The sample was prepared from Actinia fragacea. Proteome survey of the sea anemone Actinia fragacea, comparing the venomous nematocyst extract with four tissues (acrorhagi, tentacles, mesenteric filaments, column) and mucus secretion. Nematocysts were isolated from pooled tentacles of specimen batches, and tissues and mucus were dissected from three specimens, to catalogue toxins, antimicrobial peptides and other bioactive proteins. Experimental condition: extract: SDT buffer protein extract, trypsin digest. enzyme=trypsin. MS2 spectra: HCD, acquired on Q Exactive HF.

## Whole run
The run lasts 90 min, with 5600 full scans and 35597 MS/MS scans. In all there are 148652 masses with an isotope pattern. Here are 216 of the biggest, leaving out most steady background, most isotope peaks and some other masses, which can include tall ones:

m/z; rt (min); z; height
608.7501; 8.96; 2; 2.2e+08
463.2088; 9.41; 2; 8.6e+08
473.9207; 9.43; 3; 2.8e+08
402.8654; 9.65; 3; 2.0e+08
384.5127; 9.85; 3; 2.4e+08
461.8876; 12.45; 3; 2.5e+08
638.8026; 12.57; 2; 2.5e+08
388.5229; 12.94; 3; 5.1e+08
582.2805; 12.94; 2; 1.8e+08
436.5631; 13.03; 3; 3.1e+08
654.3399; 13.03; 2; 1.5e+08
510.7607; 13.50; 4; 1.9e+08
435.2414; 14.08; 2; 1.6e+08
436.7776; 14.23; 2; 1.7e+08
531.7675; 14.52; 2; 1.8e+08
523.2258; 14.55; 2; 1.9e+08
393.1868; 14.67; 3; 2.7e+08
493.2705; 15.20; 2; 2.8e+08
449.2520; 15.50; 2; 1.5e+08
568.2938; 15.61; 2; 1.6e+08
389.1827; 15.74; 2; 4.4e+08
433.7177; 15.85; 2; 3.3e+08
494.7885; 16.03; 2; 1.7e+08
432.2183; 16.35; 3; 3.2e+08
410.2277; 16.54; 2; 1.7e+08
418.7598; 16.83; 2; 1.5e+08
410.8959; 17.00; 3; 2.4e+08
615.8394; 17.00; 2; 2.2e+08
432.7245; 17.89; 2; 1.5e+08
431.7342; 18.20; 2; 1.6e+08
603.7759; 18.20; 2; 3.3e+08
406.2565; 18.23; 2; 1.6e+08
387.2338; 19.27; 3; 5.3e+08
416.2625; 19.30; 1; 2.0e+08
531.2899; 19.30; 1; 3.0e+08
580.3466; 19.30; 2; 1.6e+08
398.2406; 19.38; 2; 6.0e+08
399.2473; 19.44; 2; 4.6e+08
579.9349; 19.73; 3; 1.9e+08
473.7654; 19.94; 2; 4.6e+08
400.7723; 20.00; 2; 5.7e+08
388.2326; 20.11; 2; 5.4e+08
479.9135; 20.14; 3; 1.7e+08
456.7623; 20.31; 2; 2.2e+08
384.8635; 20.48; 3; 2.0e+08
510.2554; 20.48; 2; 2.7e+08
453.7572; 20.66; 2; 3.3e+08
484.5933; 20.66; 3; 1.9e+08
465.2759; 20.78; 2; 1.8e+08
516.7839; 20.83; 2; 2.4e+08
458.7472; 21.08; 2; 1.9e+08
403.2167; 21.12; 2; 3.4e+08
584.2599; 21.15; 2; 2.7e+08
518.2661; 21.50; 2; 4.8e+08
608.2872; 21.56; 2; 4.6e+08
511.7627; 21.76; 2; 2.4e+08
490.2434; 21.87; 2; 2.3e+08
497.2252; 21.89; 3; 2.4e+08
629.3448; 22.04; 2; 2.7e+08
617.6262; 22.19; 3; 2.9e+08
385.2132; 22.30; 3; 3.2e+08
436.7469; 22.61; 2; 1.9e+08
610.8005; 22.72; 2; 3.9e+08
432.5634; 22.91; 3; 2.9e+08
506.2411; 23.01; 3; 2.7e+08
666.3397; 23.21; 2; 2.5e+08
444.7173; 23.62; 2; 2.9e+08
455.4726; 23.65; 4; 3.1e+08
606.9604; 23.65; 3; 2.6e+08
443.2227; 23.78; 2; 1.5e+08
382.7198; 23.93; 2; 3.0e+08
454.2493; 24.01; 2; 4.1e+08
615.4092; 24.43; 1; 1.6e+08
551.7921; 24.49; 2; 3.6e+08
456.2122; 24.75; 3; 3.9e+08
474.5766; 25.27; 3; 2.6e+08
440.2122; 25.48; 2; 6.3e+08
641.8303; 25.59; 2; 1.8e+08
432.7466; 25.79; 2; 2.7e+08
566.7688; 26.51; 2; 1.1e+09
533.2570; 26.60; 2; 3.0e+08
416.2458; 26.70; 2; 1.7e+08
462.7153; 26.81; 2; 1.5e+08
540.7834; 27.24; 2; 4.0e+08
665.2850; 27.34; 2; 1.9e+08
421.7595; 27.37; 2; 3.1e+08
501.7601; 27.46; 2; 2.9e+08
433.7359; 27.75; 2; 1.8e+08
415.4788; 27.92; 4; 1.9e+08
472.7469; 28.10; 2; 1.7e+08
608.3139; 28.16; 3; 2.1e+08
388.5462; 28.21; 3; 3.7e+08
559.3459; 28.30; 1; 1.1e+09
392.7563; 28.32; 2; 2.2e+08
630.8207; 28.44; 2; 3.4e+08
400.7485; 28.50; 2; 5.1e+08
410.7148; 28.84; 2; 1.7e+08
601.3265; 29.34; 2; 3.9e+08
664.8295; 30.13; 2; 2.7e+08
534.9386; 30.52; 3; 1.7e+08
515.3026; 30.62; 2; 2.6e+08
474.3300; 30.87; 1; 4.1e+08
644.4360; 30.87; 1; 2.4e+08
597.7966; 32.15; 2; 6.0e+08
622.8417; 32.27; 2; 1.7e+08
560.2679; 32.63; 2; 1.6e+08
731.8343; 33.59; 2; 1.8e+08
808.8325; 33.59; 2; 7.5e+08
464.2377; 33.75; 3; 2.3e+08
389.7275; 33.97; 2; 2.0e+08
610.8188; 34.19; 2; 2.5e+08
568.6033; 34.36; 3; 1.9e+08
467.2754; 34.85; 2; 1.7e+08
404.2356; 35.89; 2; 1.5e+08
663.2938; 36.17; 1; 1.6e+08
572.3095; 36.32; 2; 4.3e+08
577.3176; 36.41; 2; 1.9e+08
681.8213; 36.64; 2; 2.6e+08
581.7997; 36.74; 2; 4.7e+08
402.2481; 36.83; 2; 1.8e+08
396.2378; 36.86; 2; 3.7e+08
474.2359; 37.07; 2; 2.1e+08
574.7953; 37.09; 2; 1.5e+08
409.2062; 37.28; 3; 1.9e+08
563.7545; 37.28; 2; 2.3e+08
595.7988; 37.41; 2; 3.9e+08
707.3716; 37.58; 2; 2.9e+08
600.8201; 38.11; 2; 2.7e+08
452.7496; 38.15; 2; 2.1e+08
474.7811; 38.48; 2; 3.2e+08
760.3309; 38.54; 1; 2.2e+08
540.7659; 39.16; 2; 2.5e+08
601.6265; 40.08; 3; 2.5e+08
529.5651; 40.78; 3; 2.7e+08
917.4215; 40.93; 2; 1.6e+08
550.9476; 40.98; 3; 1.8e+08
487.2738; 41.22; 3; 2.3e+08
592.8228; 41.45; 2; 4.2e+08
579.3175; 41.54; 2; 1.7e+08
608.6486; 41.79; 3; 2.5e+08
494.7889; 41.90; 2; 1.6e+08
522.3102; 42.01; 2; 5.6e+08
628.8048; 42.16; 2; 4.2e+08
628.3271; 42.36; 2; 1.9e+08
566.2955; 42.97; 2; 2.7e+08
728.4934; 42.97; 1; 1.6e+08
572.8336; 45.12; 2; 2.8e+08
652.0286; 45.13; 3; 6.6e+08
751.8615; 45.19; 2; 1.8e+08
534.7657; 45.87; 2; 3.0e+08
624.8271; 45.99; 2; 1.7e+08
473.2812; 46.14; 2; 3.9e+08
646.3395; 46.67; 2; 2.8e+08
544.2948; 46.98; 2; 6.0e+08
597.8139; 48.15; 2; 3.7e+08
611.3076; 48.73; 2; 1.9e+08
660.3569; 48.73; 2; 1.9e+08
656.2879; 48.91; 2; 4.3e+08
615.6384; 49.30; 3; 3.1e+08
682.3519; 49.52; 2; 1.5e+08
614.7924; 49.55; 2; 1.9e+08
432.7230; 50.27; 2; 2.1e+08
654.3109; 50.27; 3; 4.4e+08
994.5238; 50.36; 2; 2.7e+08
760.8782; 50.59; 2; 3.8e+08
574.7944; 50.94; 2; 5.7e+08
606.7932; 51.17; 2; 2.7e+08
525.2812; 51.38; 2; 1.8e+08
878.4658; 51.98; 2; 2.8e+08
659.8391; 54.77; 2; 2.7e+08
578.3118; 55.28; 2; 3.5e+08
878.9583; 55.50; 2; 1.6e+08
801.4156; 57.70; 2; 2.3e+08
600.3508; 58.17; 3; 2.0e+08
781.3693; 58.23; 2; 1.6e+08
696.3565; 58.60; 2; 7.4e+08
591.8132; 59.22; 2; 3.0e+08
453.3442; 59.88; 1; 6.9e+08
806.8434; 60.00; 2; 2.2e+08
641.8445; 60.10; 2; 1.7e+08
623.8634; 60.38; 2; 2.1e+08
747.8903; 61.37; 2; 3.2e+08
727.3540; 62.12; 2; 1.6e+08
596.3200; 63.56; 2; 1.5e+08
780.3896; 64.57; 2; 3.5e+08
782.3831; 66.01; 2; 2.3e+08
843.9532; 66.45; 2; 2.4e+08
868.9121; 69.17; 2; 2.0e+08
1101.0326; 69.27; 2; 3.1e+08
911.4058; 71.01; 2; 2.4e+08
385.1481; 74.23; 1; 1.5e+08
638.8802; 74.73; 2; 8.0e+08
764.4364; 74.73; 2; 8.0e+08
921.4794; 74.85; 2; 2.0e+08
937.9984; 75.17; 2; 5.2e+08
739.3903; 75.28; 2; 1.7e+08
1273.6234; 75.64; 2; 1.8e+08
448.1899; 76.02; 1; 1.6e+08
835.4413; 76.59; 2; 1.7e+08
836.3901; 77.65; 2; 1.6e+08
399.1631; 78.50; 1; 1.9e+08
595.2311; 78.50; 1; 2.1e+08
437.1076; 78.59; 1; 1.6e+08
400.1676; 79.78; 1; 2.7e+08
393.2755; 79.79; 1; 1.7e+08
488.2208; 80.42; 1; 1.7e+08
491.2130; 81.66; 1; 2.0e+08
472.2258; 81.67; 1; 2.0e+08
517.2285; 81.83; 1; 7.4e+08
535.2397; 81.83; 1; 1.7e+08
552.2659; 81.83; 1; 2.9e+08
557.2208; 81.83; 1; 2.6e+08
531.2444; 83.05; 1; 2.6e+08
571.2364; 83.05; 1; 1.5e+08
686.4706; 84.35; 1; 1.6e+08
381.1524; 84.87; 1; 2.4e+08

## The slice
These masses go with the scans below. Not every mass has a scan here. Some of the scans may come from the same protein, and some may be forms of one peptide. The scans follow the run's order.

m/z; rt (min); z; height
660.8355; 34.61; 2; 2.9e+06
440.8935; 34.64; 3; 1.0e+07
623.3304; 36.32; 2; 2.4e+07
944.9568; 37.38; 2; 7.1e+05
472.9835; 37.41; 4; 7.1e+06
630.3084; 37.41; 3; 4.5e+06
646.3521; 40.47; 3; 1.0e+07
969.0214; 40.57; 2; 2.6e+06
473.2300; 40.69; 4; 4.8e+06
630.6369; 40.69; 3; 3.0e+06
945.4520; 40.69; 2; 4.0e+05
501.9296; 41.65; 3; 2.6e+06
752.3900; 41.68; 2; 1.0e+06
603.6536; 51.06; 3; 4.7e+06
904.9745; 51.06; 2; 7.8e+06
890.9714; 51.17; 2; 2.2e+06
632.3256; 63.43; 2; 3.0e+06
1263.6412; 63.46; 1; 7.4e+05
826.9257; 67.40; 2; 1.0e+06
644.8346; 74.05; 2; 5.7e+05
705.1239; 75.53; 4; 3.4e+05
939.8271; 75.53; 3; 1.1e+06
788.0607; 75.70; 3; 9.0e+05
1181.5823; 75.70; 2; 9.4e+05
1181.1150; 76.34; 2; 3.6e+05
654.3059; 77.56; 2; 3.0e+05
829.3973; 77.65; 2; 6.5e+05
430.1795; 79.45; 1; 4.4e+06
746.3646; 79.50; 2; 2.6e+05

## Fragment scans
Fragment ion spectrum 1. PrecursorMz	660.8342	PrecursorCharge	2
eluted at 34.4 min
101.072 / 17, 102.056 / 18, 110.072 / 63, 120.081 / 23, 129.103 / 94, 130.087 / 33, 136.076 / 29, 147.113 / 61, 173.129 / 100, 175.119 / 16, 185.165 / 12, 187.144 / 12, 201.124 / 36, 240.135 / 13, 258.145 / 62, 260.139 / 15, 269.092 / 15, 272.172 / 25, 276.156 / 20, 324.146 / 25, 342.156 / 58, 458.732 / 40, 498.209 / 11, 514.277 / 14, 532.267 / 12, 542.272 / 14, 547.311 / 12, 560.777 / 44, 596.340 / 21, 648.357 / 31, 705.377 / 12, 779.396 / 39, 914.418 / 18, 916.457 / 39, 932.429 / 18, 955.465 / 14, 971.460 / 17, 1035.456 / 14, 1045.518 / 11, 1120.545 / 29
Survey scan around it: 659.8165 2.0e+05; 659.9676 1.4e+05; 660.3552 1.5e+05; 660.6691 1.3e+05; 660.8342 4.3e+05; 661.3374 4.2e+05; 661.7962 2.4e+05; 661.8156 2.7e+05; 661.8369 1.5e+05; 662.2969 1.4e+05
Identified fragments:
y1 147.113
y2 276.156
y5 547.311
y6 648.357
y7 779.396
y8 916.457
y8 2+ 458.732
y9 2+ 532.267
y10 1120.545
y10 2+ 560.777
b2 201.124
b3 258.145
b5 542.272
b9 932.429
b10 1045.518
y1-H2O 129.103
y1-NH3 130.087
b3-H2O 240.135
b9-H2O 914.418
a2 173.129
a5 514.277
GFH internal 342.156
Imm-E 102.056
Imm-H 110.072
Imm-F 120.081
Assignment: SIGFHMTGTLEK (prob. 99%)

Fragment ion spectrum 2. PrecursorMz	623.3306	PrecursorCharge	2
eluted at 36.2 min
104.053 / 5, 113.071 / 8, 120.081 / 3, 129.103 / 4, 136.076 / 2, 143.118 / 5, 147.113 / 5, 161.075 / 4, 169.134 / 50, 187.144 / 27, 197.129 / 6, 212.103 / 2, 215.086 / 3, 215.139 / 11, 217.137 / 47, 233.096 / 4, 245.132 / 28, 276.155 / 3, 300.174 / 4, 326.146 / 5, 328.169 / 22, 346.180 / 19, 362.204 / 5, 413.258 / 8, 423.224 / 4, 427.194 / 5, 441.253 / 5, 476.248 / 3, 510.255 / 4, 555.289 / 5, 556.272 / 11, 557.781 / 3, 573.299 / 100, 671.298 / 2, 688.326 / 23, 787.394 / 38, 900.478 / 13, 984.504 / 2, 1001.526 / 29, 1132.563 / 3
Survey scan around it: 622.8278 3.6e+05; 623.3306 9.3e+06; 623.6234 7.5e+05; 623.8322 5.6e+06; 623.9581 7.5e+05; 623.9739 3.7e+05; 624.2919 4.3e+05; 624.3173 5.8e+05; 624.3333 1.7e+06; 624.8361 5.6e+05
Identified fragments:
y1 147.113
y3 362.204
y4 476.248
y5 573.299
y6 688.326
y7 787.394
y8 900.478
y9 1001.526
y10 1132.563
b2 245.132
b3 346.180
y1-H2O 129.103
y5-H2O 555.289
y5-NH3 556.272
y6-NH3 671.298
y9-NH3 984.504
y10-H2O 2+ 557.781
b3-H2O 328.169
b4-H2O 441.253
a2 217.137
TI-CO internal 187.144
TI-H2O internal 197.129
PN internal 212.103
MT-H2O internal 215.086
TI internal 215.139
MT internal 233.096
PNN internal 326.146
PNNT internal 427.194
Imm-M 104.053
Assignment: LMTIVDPNNTK (prob. 99%)

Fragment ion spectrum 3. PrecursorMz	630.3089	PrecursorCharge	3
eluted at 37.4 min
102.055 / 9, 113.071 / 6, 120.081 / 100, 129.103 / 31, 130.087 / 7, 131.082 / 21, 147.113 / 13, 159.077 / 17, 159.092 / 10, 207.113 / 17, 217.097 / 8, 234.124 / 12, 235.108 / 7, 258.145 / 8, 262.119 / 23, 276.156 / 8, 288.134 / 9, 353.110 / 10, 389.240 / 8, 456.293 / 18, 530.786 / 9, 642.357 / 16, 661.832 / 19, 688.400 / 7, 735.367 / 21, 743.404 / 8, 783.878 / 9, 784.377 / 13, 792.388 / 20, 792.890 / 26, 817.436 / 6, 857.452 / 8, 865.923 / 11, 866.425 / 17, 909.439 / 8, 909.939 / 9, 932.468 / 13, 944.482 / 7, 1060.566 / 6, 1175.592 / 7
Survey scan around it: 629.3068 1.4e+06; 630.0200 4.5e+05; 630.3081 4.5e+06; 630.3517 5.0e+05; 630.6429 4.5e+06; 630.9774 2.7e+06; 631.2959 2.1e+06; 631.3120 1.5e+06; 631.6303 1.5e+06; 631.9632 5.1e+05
Identified fragments:
y1 147.113
y2 276.156
y3 389.240
y6 688.400
y7 817.436
y8 932.468
y9 1060.566
y9 2+ 530.786
y10 1175.592
y11 2+ 661.832
y12 2+ 735.367
y13 2+ 792.388
y14 2+ 865.923
y15 2+ 909.439
b2 159.077
y1-H2O 129.103
y1-NH3 130.087
y2-H2O 258.145
y13-NH3 2+ 783.878
b3-H2O 288.134
a2 131.082
SF-CO internal 207.113
SF-H2O internal 217.097
FN-CO internal 234.124
SF internal 235.108
FN internal 262.119
Imm-E 102.055
Imm-F 120.081
y13-NH3 2+ isotope 784.377
y13 2+ isotope 792.890
y14 2+ isotope 866.425
y15 2+ isotope 909.939
Assignment: ASFNFFDKDENGKLEK (prob. 99%)

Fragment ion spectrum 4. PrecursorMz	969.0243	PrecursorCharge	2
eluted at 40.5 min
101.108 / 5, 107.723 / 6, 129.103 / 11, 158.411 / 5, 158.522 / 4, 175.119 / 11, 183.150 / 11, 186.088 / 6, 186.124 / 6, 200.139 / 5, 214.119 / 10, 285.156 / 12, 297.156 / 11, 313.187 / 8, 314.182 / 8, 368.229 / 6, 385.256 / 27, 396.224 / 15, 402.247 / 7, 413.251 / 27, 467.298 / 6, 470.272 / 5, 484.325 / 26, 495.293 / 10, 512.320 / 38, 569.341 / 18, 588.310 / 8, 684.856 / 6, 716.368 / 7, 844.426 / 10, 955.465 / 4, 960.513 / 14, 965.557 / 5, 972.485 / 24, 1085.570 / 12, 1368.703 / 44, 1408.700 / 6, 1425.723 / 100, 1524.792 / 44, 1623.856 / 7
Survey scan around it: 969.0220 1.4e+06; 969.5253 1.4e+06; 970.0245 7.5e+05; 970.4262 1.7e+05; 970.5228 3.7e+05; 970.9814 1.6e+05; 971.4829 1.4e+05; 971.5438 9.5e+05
Identified fragments:
y1 175.119
y3 402.247
y5 588.310
y6 716.368
y7 844.426
y8 972.485
y9 1085.570
y11 1368.703
y11 2+ 684.856
y12 1425.723
y13 1524.792
y14 1623.856
b2 200.139
b3 314.182
b4 413.251
b5 512.320
b6 569.341
b9 965.557
y8-NH3 955.465
y12-NH3 1408.700
b3-NH3 297.156
b4-NH3 396.224
b5-NH3 495.293
a1 101.108
a4 385.256
a5 484.325
precursor-NH3 2+ 960.513
AN internal 186.088
NV-CO internal 186.124
NV internal 214.119
ANV internal 285.156
NVV internal 313.187
Assignment: KANVVGPWIQQQGENLR (prob. 99%)

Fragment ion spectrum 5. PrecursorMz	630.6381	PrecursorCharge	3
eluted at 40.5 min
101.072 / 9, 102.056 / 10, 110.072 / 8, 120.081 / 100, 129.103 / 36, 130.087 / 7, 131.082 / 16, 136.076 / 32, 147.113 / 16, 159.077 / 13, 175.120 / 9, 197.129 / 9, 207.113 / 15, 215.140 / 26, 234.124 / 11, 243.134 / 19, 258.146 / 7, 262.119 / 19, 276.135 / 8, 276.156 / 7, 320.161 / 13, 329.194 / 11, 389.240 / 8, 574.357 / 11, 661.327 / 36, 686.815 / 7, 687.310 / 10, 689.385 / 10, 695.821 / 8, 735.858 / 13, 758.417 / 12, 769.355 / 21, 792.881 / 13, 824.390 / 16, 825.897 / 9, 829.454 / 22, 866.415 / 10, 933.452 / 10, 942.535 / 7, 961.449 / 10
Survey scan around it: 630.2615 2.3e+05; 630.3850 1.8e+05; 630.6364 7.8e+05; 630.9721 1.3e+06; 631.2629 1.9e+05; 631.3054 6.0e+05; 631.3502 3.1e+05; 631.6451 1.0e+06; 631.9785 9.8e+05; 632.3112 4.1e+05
Relative to scan 3, this peptide measures about 0.99 Da heavier. Shared peaks include that scan's b2, y1, y2 and y3. Shifted by that mass, divided by the ion's charge: scan 3's y6 to 689.385, y8 to 933.452, y12 2+ to 735.858, y13 2+ to 792.881, y14 2+ to 866.415.
Identified fragments:
y1 147.113
y2 276.156
y3 389.240
y5 574.357
y6 689.385
y8 933.452
y12 2+ 735.858
y13 2+ 792.881
y14 2+ 866.415
b2 159.077
y1-H2O 129.103
y1-NH3 130.087
y2-H2O 258.146
a2 131.082
Imm-E 102.056
Imm-F 120.081
Assignment: ASFNFFDKDEN[Deamidated]GKLEK (prob. 99%)

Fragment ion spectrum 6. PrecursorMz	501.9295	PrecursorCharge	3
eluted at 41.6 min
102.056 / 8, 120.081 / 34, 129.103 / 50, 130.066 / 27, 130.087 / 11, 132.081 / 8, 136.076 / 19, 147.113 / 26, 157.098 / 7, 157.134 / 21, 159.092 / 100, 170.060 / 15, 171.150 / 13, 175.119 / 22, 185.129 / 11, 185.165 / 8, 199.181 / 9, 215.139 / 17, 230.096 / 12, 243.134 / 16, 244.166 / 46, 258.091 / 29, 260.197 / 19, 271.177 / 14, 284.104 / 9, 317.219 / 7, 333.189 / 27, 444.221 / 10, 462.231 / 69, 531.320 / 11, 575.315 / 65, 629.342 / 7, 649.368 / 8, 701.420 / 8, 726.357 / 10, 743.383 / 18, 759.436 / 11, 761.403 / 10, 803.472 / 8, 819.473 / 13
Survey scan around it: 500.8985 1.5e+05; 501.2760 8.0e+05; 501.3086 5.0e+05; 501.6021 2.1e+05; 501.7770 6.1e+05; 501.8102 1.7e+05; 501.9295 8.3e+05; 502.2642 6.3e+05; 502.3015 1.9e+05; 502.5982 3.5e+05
Identified fragments:
y1 175.119
y3 333.189
y4 462.231
y5 575.315
y6 761.403
b3 271.177
b6 629.342
b7 743.383
y4-H2O 444.221
b7-NH3 726.357
LE-CO internal 215.139
LE internal 243.134
Imm-E 102.056
Imm-F 120.081
Imm-W 159.092
Assignment: KAAPFNNWLESAR (prob. 99%)

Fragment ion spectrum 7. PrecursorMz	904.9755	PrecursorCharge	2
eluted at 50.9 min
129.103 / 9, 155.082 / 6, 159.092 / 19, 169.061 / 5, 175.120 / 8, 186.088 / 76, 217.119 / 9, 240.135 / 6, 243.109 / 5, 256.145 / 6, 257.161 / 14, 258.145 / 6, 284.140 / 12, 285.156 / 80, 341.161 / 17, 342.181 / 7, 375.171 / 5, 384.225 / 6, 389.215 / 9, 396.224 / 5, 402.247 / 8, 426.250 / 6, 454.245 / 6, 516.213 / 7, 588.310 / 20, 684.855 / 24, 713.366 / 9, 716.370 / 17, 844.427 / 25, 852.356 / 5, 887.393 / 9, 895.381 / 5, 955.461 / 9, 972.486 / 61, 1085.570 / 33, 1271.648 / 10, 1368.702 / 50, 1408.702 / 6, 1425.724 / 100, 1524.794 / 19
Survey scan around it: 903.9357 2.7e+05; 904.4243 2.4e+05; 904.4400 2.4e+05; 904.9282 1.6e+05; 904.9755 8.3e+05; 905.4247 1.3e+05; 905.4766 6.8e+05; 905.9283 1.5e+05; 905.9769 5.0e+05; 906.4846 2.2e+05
Relative to scan 4, this peptide measures about 128.10 Da lighter. The peaks in common include scan 4's y6, y7, y8, y9, y11, y11 2+, y12 and y13. Moved by the same mass: that scan's b3 to 186.088 (b2 here), b4 to 285.156 (b3 here), b5 to 384.225 (b4 here).
Identified fragments:
y1 175.120
y3 402.247
y5 588.310
y6 716.370
y7 844.427
y8 972.486
y9 1085.570
y10 1271.648
y11 1368.702
y11 2+ 684.855
y12 1425.724
y12 2+ 713.366
y13 1524.794
b2 186.088
b3 285.156
b4 384.225
y8-NH3 955.461
y12-NH3 1408.702
b2-NH3 169.061
a3 257.161
GP internal 155.082
PW-CO internal 256.145
PW internal 284.140
GPW internal 341.161
GPWI internal 454.245
Imm-W 159.092
Assignment: ANVVGPWIQQQGENLR (prob. 99%)

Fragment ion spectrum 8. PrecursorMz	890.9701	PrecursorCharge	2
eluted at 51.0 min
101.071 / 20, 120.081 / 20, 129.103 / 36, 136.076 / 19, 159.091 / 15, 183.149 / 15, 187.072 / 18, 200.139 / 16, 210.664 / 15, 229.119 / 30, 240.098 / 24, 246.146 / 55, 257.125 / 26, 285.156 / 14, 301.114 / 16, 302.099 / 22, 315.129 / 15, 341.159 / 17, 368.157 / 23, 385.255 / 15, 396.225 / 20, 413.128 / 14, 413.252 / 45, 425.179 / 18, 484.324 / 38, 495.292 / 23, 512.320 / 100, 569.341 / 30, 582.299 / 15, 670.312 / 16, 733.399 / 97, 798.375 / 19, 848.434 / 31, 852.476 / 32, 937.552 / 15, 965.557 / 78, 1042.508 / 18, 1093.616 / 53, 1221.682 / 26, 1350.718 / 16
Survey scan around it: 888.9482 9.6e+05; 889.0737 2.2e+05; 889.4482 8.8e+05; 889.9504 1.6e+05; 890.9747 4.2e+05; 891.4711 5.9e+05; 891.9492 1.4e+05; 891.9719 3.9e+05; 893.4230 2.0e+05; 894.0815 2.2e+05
Compared with scan 4, this peptide measures about 156.11 Da lighter. Recurring here: that scan's b2, b4, b5, b6 and b9. Moved by the same mass: that scan's y3 to 246.146 (y2 here).
Identified fragments:
y2 246.146
b2 200.139
b4 413.252
b5 512.320
b6 569.341
b8 852.476
b9 965.557
b10 1093.616
b11 1221.682
y2-NH3 229.119
y6-H2O 670.312
y7-H2O 798.375
b4-NH3 396.225
b5-NH3 495.292
a4 385.255
a5 484.324
GE internal 187.072
QQ internal 257.125
ANV internal 285.156
GEN internal 301.114
QGE internal 315.129
GPW internal 341.159
Imm-Q 101.071
Imm-W 159.091
Assignment: KANVVGPWIQQQGENL (prob. 99%)

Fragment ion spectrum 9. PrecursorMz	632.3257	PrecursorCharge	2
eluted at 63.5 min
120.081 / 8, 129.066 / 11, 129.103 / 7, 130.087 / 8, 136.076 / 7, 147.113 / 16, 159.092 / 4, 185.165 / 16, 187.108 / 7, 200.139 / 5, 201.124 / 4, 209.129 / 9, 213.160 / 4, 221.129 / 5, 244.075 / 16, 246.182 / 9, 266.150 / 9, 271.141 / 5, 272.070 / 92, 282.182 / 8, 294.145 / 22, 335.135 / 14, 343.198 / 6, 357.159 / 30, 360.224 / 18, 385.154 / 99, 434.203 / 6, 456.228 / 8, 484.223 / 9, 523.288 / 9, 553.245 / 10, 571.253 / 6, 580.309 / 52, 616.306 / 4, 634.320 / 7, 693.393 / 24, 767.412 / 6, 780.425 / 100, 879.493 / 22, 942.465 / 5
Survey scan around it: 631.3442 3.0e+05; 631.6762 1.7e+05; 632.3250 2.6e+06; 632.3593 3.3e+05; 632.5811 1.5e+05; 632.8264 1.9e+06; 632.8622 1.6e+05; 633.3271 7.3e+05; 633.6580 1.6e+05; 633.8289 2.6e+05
Identified fragments:
y1 147.113
y2 246.182
y3 360.224
y4 523.288
y5 580.309
y6 693.393
y7 780.425
y8 879.493
b2 272.070
b3 385.154
b4 484.223
b5 571.253
y1-H2O 129.103
y1-NH3 130.087
y3-NH3 343.198
b5-H2O 553.245
a2 244.075
a3 357.159
a4 456.228
LV-CO internal 185.165
VS internal 187.108
SL internal 201.124
LV internal 213.160
GYN internal 335.135
GYNV internal 434.203
Imm-Y 136.076
Assignment: [Gln->pyro-Glu]-QC[Carbamidomethyl]LVSLGYNVK (prob. 99%)

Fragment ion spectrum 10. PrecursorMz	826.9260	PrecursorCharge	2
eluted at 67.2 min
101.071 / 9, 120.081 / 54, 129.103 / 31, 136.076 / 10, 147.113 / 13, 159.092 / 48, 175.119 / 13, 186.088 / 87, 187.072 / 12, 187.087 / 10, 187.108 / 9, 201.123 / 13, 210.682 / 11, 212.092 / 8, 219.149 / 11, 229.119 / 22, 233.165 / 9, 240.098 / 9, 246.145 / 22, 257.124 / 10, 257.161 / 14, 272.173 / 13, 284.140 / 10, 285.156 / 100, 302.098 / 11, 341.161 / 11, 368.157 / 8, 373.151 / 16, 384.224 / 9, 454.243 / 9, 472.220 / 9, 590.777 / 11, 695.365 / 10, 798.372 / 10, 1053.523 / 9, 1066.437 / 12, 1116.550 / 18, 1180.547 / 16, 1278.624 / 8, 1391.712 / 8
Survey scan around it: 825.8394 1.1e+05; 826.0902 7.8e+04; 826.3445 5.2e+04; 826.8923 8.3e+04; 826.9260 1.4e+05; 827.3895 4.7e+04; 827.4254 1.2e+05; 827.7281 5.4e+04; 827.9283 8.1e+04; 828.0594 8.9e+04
Against scan 8, the neutral mass is about 128.09 Da lighter. Recurring here: scan 8's y2. Moved by the same mass: that scan's b4 to 285.156 (b3 here), b5 to 384.224 (b4 here).
Identified fragments:
y2 246.145
b2 186.088
b3 285.156
b4 384.224
y2-NH3 229.119
y7-H2O 798.372
a3 257.161
GE internal 187.072
QQ internal 257.124
PW internal 284.140
GPW internal 341.161
GPWI internal 454.243
Imm-Q 101.071
Imm-W 159.092
Assignment: ANVVGPWIQQQGENL (prob. 75%)

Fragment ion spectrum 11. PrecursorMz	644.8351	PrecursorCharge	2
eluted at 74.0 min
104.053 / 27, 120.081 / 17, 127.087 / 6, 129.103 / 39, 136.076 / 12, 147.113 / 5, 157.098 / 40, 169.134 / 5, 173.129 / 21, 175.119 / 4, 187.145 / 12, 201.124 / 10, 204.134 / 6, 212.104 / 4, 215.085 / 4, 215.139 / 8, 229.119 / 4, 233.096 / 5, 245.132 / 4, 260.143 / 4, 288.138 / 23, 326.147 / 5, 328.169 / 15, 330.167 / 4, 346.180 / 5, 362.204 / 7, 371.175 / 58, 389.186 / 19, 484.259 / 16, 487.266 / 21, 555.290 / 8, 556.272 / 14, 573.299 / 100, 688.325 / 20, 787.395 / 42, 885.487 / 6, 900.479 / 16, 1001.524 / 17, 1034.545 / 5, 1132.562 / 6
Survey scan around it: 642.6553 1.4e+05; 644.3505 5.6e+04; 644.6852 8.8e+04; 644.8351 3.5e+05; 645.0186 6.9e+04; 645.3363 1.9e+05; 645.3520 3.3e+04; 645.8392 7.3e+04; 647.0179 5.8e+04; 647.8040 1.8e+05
Against scan 2, this peptide measures about 43.01 Da heavier. Shared peaks include scan 2's y1, y3, y5, y6, y7, y8, y9 and y10. Moved by the same mass: scan 2's b2 to 288.138, b3 to 389.186.
Identified fragments:
y1 147.113
y3 362.204
y5 573.299
y6 688.325
y7 787.395
y8 900.479
y9 1001.524
y10 1132.562
b1 157.098
b2 288.138
b3 389.186
y5-H2O 555.290
y5-NH3 556.272
b3-H2O 371.175
b4-H2O 484.259
a1 129.103
a2 260.143
TI-CO internal 187.145
PN internal 212.104
MT-H2O internal 215.085
TI internal 215.139
MT internal 233.096
PNN internal 326.147
MTI-H2O internal 328.169
MTI internal 346.180
Imm-M 104.053
Assignment: [Carbamyl]-LMTIVDPNNTK (prob. 90%)

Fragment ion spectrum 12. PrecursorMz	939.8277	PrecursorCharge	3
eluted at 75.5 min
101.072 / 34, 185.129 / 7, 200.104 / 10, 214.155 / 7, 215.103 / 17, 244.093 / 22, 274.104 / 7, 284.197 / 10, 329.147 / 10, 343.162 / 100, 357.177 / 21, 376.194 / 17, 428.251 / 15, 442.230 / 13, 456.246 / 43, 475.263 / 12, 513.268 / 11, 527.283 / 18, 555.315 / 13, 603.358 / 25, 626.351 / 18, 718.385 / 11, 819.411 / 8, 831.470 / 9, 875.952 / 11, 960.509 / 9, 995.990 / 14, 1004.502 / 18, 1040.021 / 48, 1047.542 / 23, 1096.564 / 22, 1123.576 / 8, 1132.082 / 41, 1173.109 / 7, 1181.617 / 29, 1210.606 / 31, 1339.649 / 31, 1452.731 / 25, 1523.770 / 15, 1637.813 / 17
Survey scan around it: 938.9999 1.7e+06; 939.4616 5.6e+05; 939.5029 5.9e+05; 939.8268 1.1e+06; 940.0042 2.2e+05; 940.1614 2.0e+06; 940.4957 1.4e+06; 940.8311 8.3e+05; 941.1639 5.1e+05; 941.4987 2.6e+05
Identified fragments:
y3 376.194
y4 475.263
y5 603.358
y6 718.385
y7 831.470
y8 960.509
y9 1047.542
y10 1210.606
y11 1339.649
y12 1452.731
y13 1523.770
y14 1637.813
y14 2+ 819.411
y15 2+ 875.952
y17 2+ 1004.502
y18 2+ 1040.021
y19 2+ 1096.564
y20 2+ 1132.082
y21 2+ 1181.617
b2 215.103
b3 343.162
b4 456.246
b5 555.315
b6 626.351
y17-NH3 2+ 995.990
y20-NH3 2+ 1123.576
y21-NH3 2+ 1173.109
a4 428.251
AI internal 185.129
AQ internal 200.104
DQ internal 244.093
IVA internal 284.197
AQE internal 329.147
DQI internal 357.177
IAQE internal 442.230
Imm-Q 101.072
Assignment: VDQIVAIAQELNALEYSEIDKVNSR (prob. 99%)

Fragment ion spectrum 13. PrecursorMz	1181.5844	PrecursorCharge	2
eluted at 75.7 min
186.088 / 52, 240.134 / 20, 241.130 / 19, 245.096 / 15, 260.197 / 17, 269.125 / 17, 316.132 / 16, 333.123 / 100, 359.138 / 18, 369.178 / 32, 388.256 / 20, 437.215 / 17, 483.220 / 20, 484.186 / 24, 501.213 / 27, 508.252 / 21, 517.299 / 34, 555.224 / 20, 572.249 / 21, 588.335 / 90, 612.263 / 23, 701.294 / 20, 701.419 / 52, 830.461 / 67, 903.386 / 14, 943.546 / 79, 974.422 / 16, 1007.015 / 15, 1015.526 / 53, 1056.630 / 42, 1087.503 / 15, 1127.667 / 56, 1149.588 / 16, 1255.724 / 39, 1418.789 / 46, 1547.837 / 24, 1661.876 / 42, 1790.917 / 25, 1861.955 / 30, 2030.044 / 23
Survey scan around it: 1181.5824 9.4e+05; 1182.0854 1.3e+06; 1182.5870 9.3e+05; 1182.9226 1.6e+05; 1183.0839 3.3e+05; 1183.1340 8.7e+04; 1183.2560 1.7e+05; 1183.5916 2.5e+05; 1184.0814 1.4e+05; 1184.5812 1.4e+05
Identified fragments:
y2 260.197
y3 388.256
y4 517.299
y5 588.335
y6 701.419
y7 830.461
y8 943.546
y9 1056.630
y10 1127.667
y11 1255.724
y12 1418.789
y13 1547.837
y14 1661.876
y15 1790.917
y16 1861.955
y18 2030.044
y18 2+ 1015.526
b2 186.088
b3 333.123
b5 501.213
b6 572.249
b7 701.294
y18-NH3 2+ 1007.015
b3-CH4SO 269.125
b5-CH4SO 437.215
b5-NH3 484.186
b6-CH4SO 508.252
b6-NH3 555.224
precursor-CH4SO 2+ 1149.588
PAA internal 240.134
M[Oxidation]P internal 245.096
M[Oxidation]PA internal 316.132
NM[Oxidation]P internal 359.138
PAAE internal 369.178
PAAEN internal 483.220
PAAENE internal 612.263
Assignment: ANM[Oxidation]PAAENEYQAIIEIAEQIK (prob. 99%)

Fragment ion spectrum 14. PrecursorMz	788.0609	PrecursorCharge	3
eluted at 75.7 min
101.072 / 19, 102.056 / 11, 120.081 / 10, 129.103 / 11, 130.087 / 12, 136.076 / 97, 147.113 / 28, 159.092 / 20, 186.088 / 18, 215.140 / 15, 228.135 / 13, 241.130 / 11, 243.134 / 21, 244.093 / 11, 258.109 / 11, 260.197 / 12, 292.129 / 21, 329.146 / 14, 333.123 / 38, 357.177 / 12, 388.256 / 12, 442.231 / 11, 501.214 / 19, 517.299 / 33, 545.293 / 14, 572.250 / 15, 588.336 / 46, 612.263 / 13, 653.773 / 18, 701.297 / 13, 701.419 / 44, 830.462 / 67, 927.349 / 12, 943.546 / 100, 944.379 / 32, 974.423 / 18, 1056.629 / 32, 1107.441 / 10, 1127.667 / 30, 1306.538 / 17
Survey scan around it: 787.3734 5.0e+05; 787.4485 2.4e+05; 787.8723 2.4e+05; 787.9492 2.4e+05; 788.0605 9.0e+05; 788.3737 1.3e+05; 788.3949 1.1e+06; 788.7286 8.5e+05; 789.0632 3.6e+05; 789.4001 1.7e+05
Same neutral mass as scan 13, at another charge and at about the same time. Shared peaks include scan 13's y3, y4, y5, y6, y7, y8, y9 and y10.
Identified fragments:
y1 147.113
y2 260.197
y3 388.256
y4 517.299
y5 588.336
y6 701.419
y7 830.462
y8 943.546
y9 1056.629
y10 1127.667
b2 186.088
b3 333.123
b5 501.214
b6 572.250
b7 701.297
b9 944.379
b10 1107.441
b12 1306.538
y1-H2O 129.103
y1-NH3 130.087
b9-NH3 927.349
IE-CO internal 215.140
IE internal 243.134
EN internal 244.093
EQ internal 258.109
YQ internal 292.129
AEQ internal 329.146
IAEQ internal 442.231
PAAENE internal 612.263
Imm-Q 101.072
Imm-E 102.056
Imm-Y 136.076
Assignment: ANM[Oxidation]PAAENEYQAIIEIAEQIK (prob. 99%)

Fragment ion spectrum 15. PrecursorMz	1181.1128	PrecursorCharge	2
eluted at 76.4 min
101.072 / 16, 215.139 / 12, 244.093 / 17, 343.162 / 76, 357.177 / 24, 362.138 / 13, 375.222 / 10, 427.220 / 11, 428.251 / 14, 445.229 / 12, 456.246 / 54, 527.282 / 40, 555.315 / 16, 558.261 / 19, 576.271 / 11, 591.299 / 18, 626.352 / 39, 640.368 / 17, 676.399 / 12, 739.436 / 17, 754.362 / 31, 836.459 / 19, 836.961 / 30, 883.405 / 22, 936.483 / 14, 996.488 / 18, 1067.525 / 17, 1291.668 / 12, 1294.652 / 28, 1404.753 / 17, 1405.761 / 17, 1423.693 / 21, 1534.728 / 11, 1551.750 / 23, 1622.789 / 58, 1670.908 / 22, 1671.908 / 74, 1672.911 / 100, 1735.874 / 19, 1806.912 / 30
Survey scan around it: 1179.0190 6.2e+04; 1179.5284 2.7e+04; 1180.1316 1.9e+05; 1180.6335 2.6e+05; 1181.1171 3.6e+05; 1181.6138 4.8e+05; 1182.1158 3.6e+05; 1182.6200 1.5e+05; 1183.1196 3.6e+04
Against scan 12, the neutral mass is about 456.25 Da lighter. Shared peaks include that scan's b3, b4, b5 and b6. Moved by the same mass: that scan's y7 to 375.222 (y3 here), y9 to 591.299 (y5 here), y10 to 754.362 (y6 here), y11 to 883.405 (y7 here), y12 to 996.488 (y8 here).
Identified fragments:
y3 375.222
y5 591.299
y6 754.362
y7 883.405
y8 996.488
y9 1067.525
y11 1294.652
y12 1423.693
y13 1551.750
y14 1622.789
y15 1735.874
y16 1806.912
b3 343.162
b4 456.246
b5 555.315
b6 626.352
b7 739.436
y13-NH3 1534.728
a4 428.251
DQ internal 244.093
DQI internal 357.177
Imm-Q 101.072
Assignment: VDQIVAIAQELNALEYSEIDK (prob. 99%)

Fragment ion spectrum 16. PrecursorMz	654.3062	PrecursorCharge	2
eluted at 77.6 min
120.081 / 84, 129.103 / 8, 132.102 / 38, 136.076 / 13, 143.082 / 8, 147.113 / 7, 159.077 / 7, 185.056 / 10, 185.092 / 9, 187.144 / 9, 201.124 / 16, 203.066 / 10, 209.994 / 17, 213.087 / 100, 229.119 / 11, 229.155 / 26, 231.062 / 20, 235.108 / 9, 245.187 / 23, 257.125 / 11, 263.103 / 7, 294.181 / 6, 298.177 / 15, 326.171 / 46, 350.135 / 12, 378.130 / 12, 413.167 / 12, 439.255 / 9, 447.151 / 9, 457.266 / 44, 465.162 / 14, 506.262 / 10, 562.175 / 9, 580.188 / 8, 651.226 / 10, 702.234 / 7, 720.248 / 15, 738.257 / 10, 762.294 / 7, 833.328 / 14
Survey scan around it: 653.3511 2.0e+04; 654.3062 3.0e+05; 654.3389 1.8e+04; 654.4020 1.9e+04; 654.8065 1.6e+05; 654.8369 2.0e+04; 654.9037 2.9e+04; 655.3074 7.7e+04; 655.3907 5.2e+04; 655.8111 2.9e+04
Identified fragments:
y1 132.102
y2 245.187
y4 457.266
b2 231.062
b3 378.130
b4 465.162
b5 580.188
b6 651.226
b7 738.257
y4-H2O 439.255
b4-H2O 447.151
b5-H2O 562.175
b7-H2O 720.248
b8-H2O 833.328
a2 203.066
a3 350.135
AS internal 159.077
PD-CO internal 185.092
SL internal 201.124
PD internal 213.087
DI internal 229.119
FS internal 235.108
DF internal 263.103
SLP internal 298.177
LPD internal 326.171
Imm-F 120.081
Assignment: DDFSDASLPDIL (prob. 99%)

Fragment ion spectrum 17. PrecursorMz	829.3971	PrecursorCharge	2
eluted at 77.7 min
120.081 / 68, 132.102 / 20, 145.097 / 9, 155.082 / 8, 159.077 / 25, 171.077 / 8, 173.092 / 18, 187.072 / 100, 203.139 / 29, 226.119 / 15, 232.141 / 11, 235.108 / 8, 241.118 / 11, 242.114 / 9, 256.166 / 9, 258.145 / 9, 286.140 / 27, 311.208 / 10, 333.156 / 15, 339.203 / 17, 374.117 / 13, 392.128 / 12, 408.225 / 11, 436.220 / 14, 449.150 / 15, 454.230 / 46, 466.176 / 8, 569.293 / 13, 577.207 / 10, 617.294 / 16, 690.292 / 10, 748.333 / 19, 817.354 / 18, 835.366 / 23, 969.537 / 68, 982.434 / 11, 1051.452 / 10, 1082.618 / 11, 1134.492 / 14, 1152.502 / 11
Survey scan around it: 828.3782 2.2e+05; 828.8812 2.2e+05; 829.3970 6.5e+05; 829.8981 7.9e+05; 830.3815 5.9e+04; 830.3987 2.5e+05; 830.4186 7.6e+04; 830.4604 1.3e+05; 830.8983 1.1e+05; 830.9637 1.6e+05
Identified fragments:
y1 132.102
y2 203.139
b2 187.072
b3 286.140
a2 159.077
a3 258.145
PGA internal 226.119
PGAL internal 339.203
PGALD internal 454.230
PGALDY internal 617.294
Imm-F 120.081
Assignment: DAVPGALDYMSFSTAL (prob. 45%)

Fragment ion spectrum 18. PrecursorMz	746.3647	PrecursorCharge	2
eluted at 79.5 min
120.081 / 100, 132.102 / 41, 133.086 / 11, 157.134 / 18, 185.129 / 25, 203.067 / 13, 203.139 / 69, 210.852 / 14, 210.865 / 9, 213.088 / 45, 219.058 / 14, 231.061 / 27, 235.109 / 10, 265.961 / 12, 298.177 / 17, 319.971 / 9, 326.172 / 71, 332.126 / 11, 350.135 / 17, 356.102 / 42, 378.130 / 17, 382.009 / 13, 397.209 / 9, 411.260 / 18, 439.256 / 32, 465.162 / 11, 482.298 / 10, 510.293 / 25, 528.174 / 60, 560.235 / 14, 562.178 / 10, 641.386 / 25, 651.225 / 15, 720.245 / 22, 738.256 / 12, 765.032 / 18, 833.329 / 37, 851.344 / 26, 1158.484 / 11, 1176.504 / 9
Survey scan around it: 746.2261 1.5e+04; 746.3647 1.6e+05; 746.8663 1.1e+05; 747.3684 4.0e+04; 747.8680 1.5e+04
Relative to scan 16, this peptide measures about 184.12 Da heavier. The peaks in common include scan 16's b2, b3, b4, b6, b7 and y1. Moved by the same mass: that scan's y4 to 641.386 (y6 here).
Identified fragments:
y1 132.102
y2 203.139
y6 641.386
b2 231.061
b3 378.130
b4 465.162
b6 651.225
b7 738.256
b8 851.344
b11 1176.504
y2-H2O 185.129
b5-H2O 562.178
b7-H2O 720.245
b8-H2O 833.329
b11-H2O 1158.484
a2 203.067
a3 350.135
PD internal 213.088
FS internal 235.109
SLP internal 298.177
LPD internal 326.172
LPDI internal 439.256
PDILA internal 510.293
Imm-F 120.081
Assignment: DDFSDASLPDILAL (prob. 99%)

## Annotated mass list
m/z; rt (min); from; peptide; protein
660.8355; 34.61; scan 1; SIGFHMTGTLEK; Alpha-actinin-1-like (A0A6P8HXB0)
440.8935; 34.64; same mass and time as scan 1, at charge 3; SIGFHMTGTLEK; Alpha-actinin-1-like (A0A6P8HXB0)
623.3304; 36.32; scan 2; LMTIVDPNNTK; Alpha-actinin-1-like (A0A6P8HXB0)
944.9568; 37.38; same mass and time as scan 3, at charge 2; ASFNFFDKDENGKLEK; Alpha-actinin-1-like (A0A6P8HXB0)
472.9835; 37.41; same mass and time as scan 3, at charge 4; ASFNFFDKDENGKLEK; Alpha-actinin-1-like (A0A6P8HXB0)
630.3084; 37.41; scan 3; ASFNFFDKDENGKLEK; Alpha-actinin-1-like (A0A6P8HXB0)
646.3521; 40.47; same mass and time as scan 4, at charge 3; KANVVGPWIQQQGENLR; Alpha-actinin-1-like (A0A6P8HXB0)
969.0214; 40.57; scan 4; KANVVGPWIQQQGENLR; Alpha-actinin-1-like (A0A6P8HXB0)
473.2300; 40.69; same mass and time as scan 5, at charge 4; ASFNFFDKDEN[Deamidated]GKLEK; Alpha-actinin-1-like (A0A6P8HXB0)
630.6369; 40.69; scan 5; ASFNFFDKDEN[Deamidated]GKLEK; Alpha-actinin-1-like (A0A6P8HXB0)
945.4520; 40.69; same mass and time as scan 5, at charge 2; ASFNFFDKDEN[Deamidated]GKLEK; Alpha-actinin-1-like (A0A6P8HXB0)
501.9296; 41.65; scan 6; KAAPFNNWLESAR; Alpha-actinin-1-like (A0A6P8HXB0)
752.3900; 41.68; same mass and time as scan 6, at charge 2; KAAPFNNWLESAR; Alpha-actinin-1-like (A0A6P8HXB0)
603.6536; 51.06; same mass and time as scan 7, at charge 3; ANVVGPWIQQQGENLR; Alpha-actinin-1-like (A0A6P8HXB0)
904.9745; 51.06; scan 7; ANVVGPWIQQQGENLR; Alpha-actinin-1-like (A0A6P8HXB0)
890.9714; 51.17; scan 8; KANVVGPWIQQQGENL; Alpha-actinin-1-like (A0A6P8HXB0)
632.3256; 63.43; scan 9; [Gln->pyro-Glu]-QC[Carbamidomethyl]LVSLGYNVK; Alpha-actinin-1-like (A0A6P8HXB0)
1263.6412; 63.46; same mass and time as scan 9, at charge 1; [Gln->pyro-Glu]-QC[Carbamidomethyl]LVSLGYNVK; Alpha-actinin-1-like (A0A6P8HXB0)
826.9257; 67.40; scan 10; ANVVGPWIQQQGENL (uncertain); Alpha-actinin-1-like (A0A6P8HXB0), if the peptide is right
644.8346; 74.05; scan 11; [Carbamyl]-LMTIVDPNNTK; Alpha-actinin-1-like (A0A6P8HXB0)
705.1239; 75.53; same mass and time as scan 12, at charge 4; VDQIVAIAQELNALEYSEIDKVNSR; Alpha-actinin-1-like (A0A6P8HXB0)
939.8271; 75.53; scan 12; VDQIVAIAQELNALEYSEIDKVNSR; Alpha-actinin-1-like (A0A6P8HXB0)
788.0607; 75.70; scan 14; ANM[Oxidation]PAAENEYQAIIEIAEQIK; Alpha-actinin-1-like (A0A6P8HXB0)
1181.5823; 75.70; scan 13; ANM[Oxidation]PAAENEYQAIIEIAEQIK; Alpha-actinin-1-like (A0A6P8HXB0)
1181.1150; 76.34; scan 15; VDQIVAIAQELNALEYSEIDK; Alpha-actinin-1-like (A0A6P8HXB0)
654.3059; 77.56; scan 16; DDFSDASLPDIL; Alpha-actinin-1-like (A0A6P8HXB0)
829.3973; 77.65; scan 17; DAVPGALDYMSFSTAL (only a guess); Alpha-actinin-1-like (A0A6P8HXB0), if the peptide is right
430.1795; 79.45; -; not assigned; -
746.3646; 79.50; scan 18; DDFSDASLPDILAL; Alpha-actinin-1-like (A0A6P8HXB0)

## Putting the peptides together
- Scans 1, 2, 3, 4, 5, 6, 7, 8, 9, 11, 12, 13, 14, 15, 16 and 18: 13 peptides of Alpha-actinin-1-like (LOC116297027, A0A6P8HXB0, Actinia tenebrosa). These scans cover residues 415-428, 446-470, 512-524, 551-571, 626-654, 741-756, 761-771 and 783-793 of its 880 residues. Scans 10 and 17 may belong here too.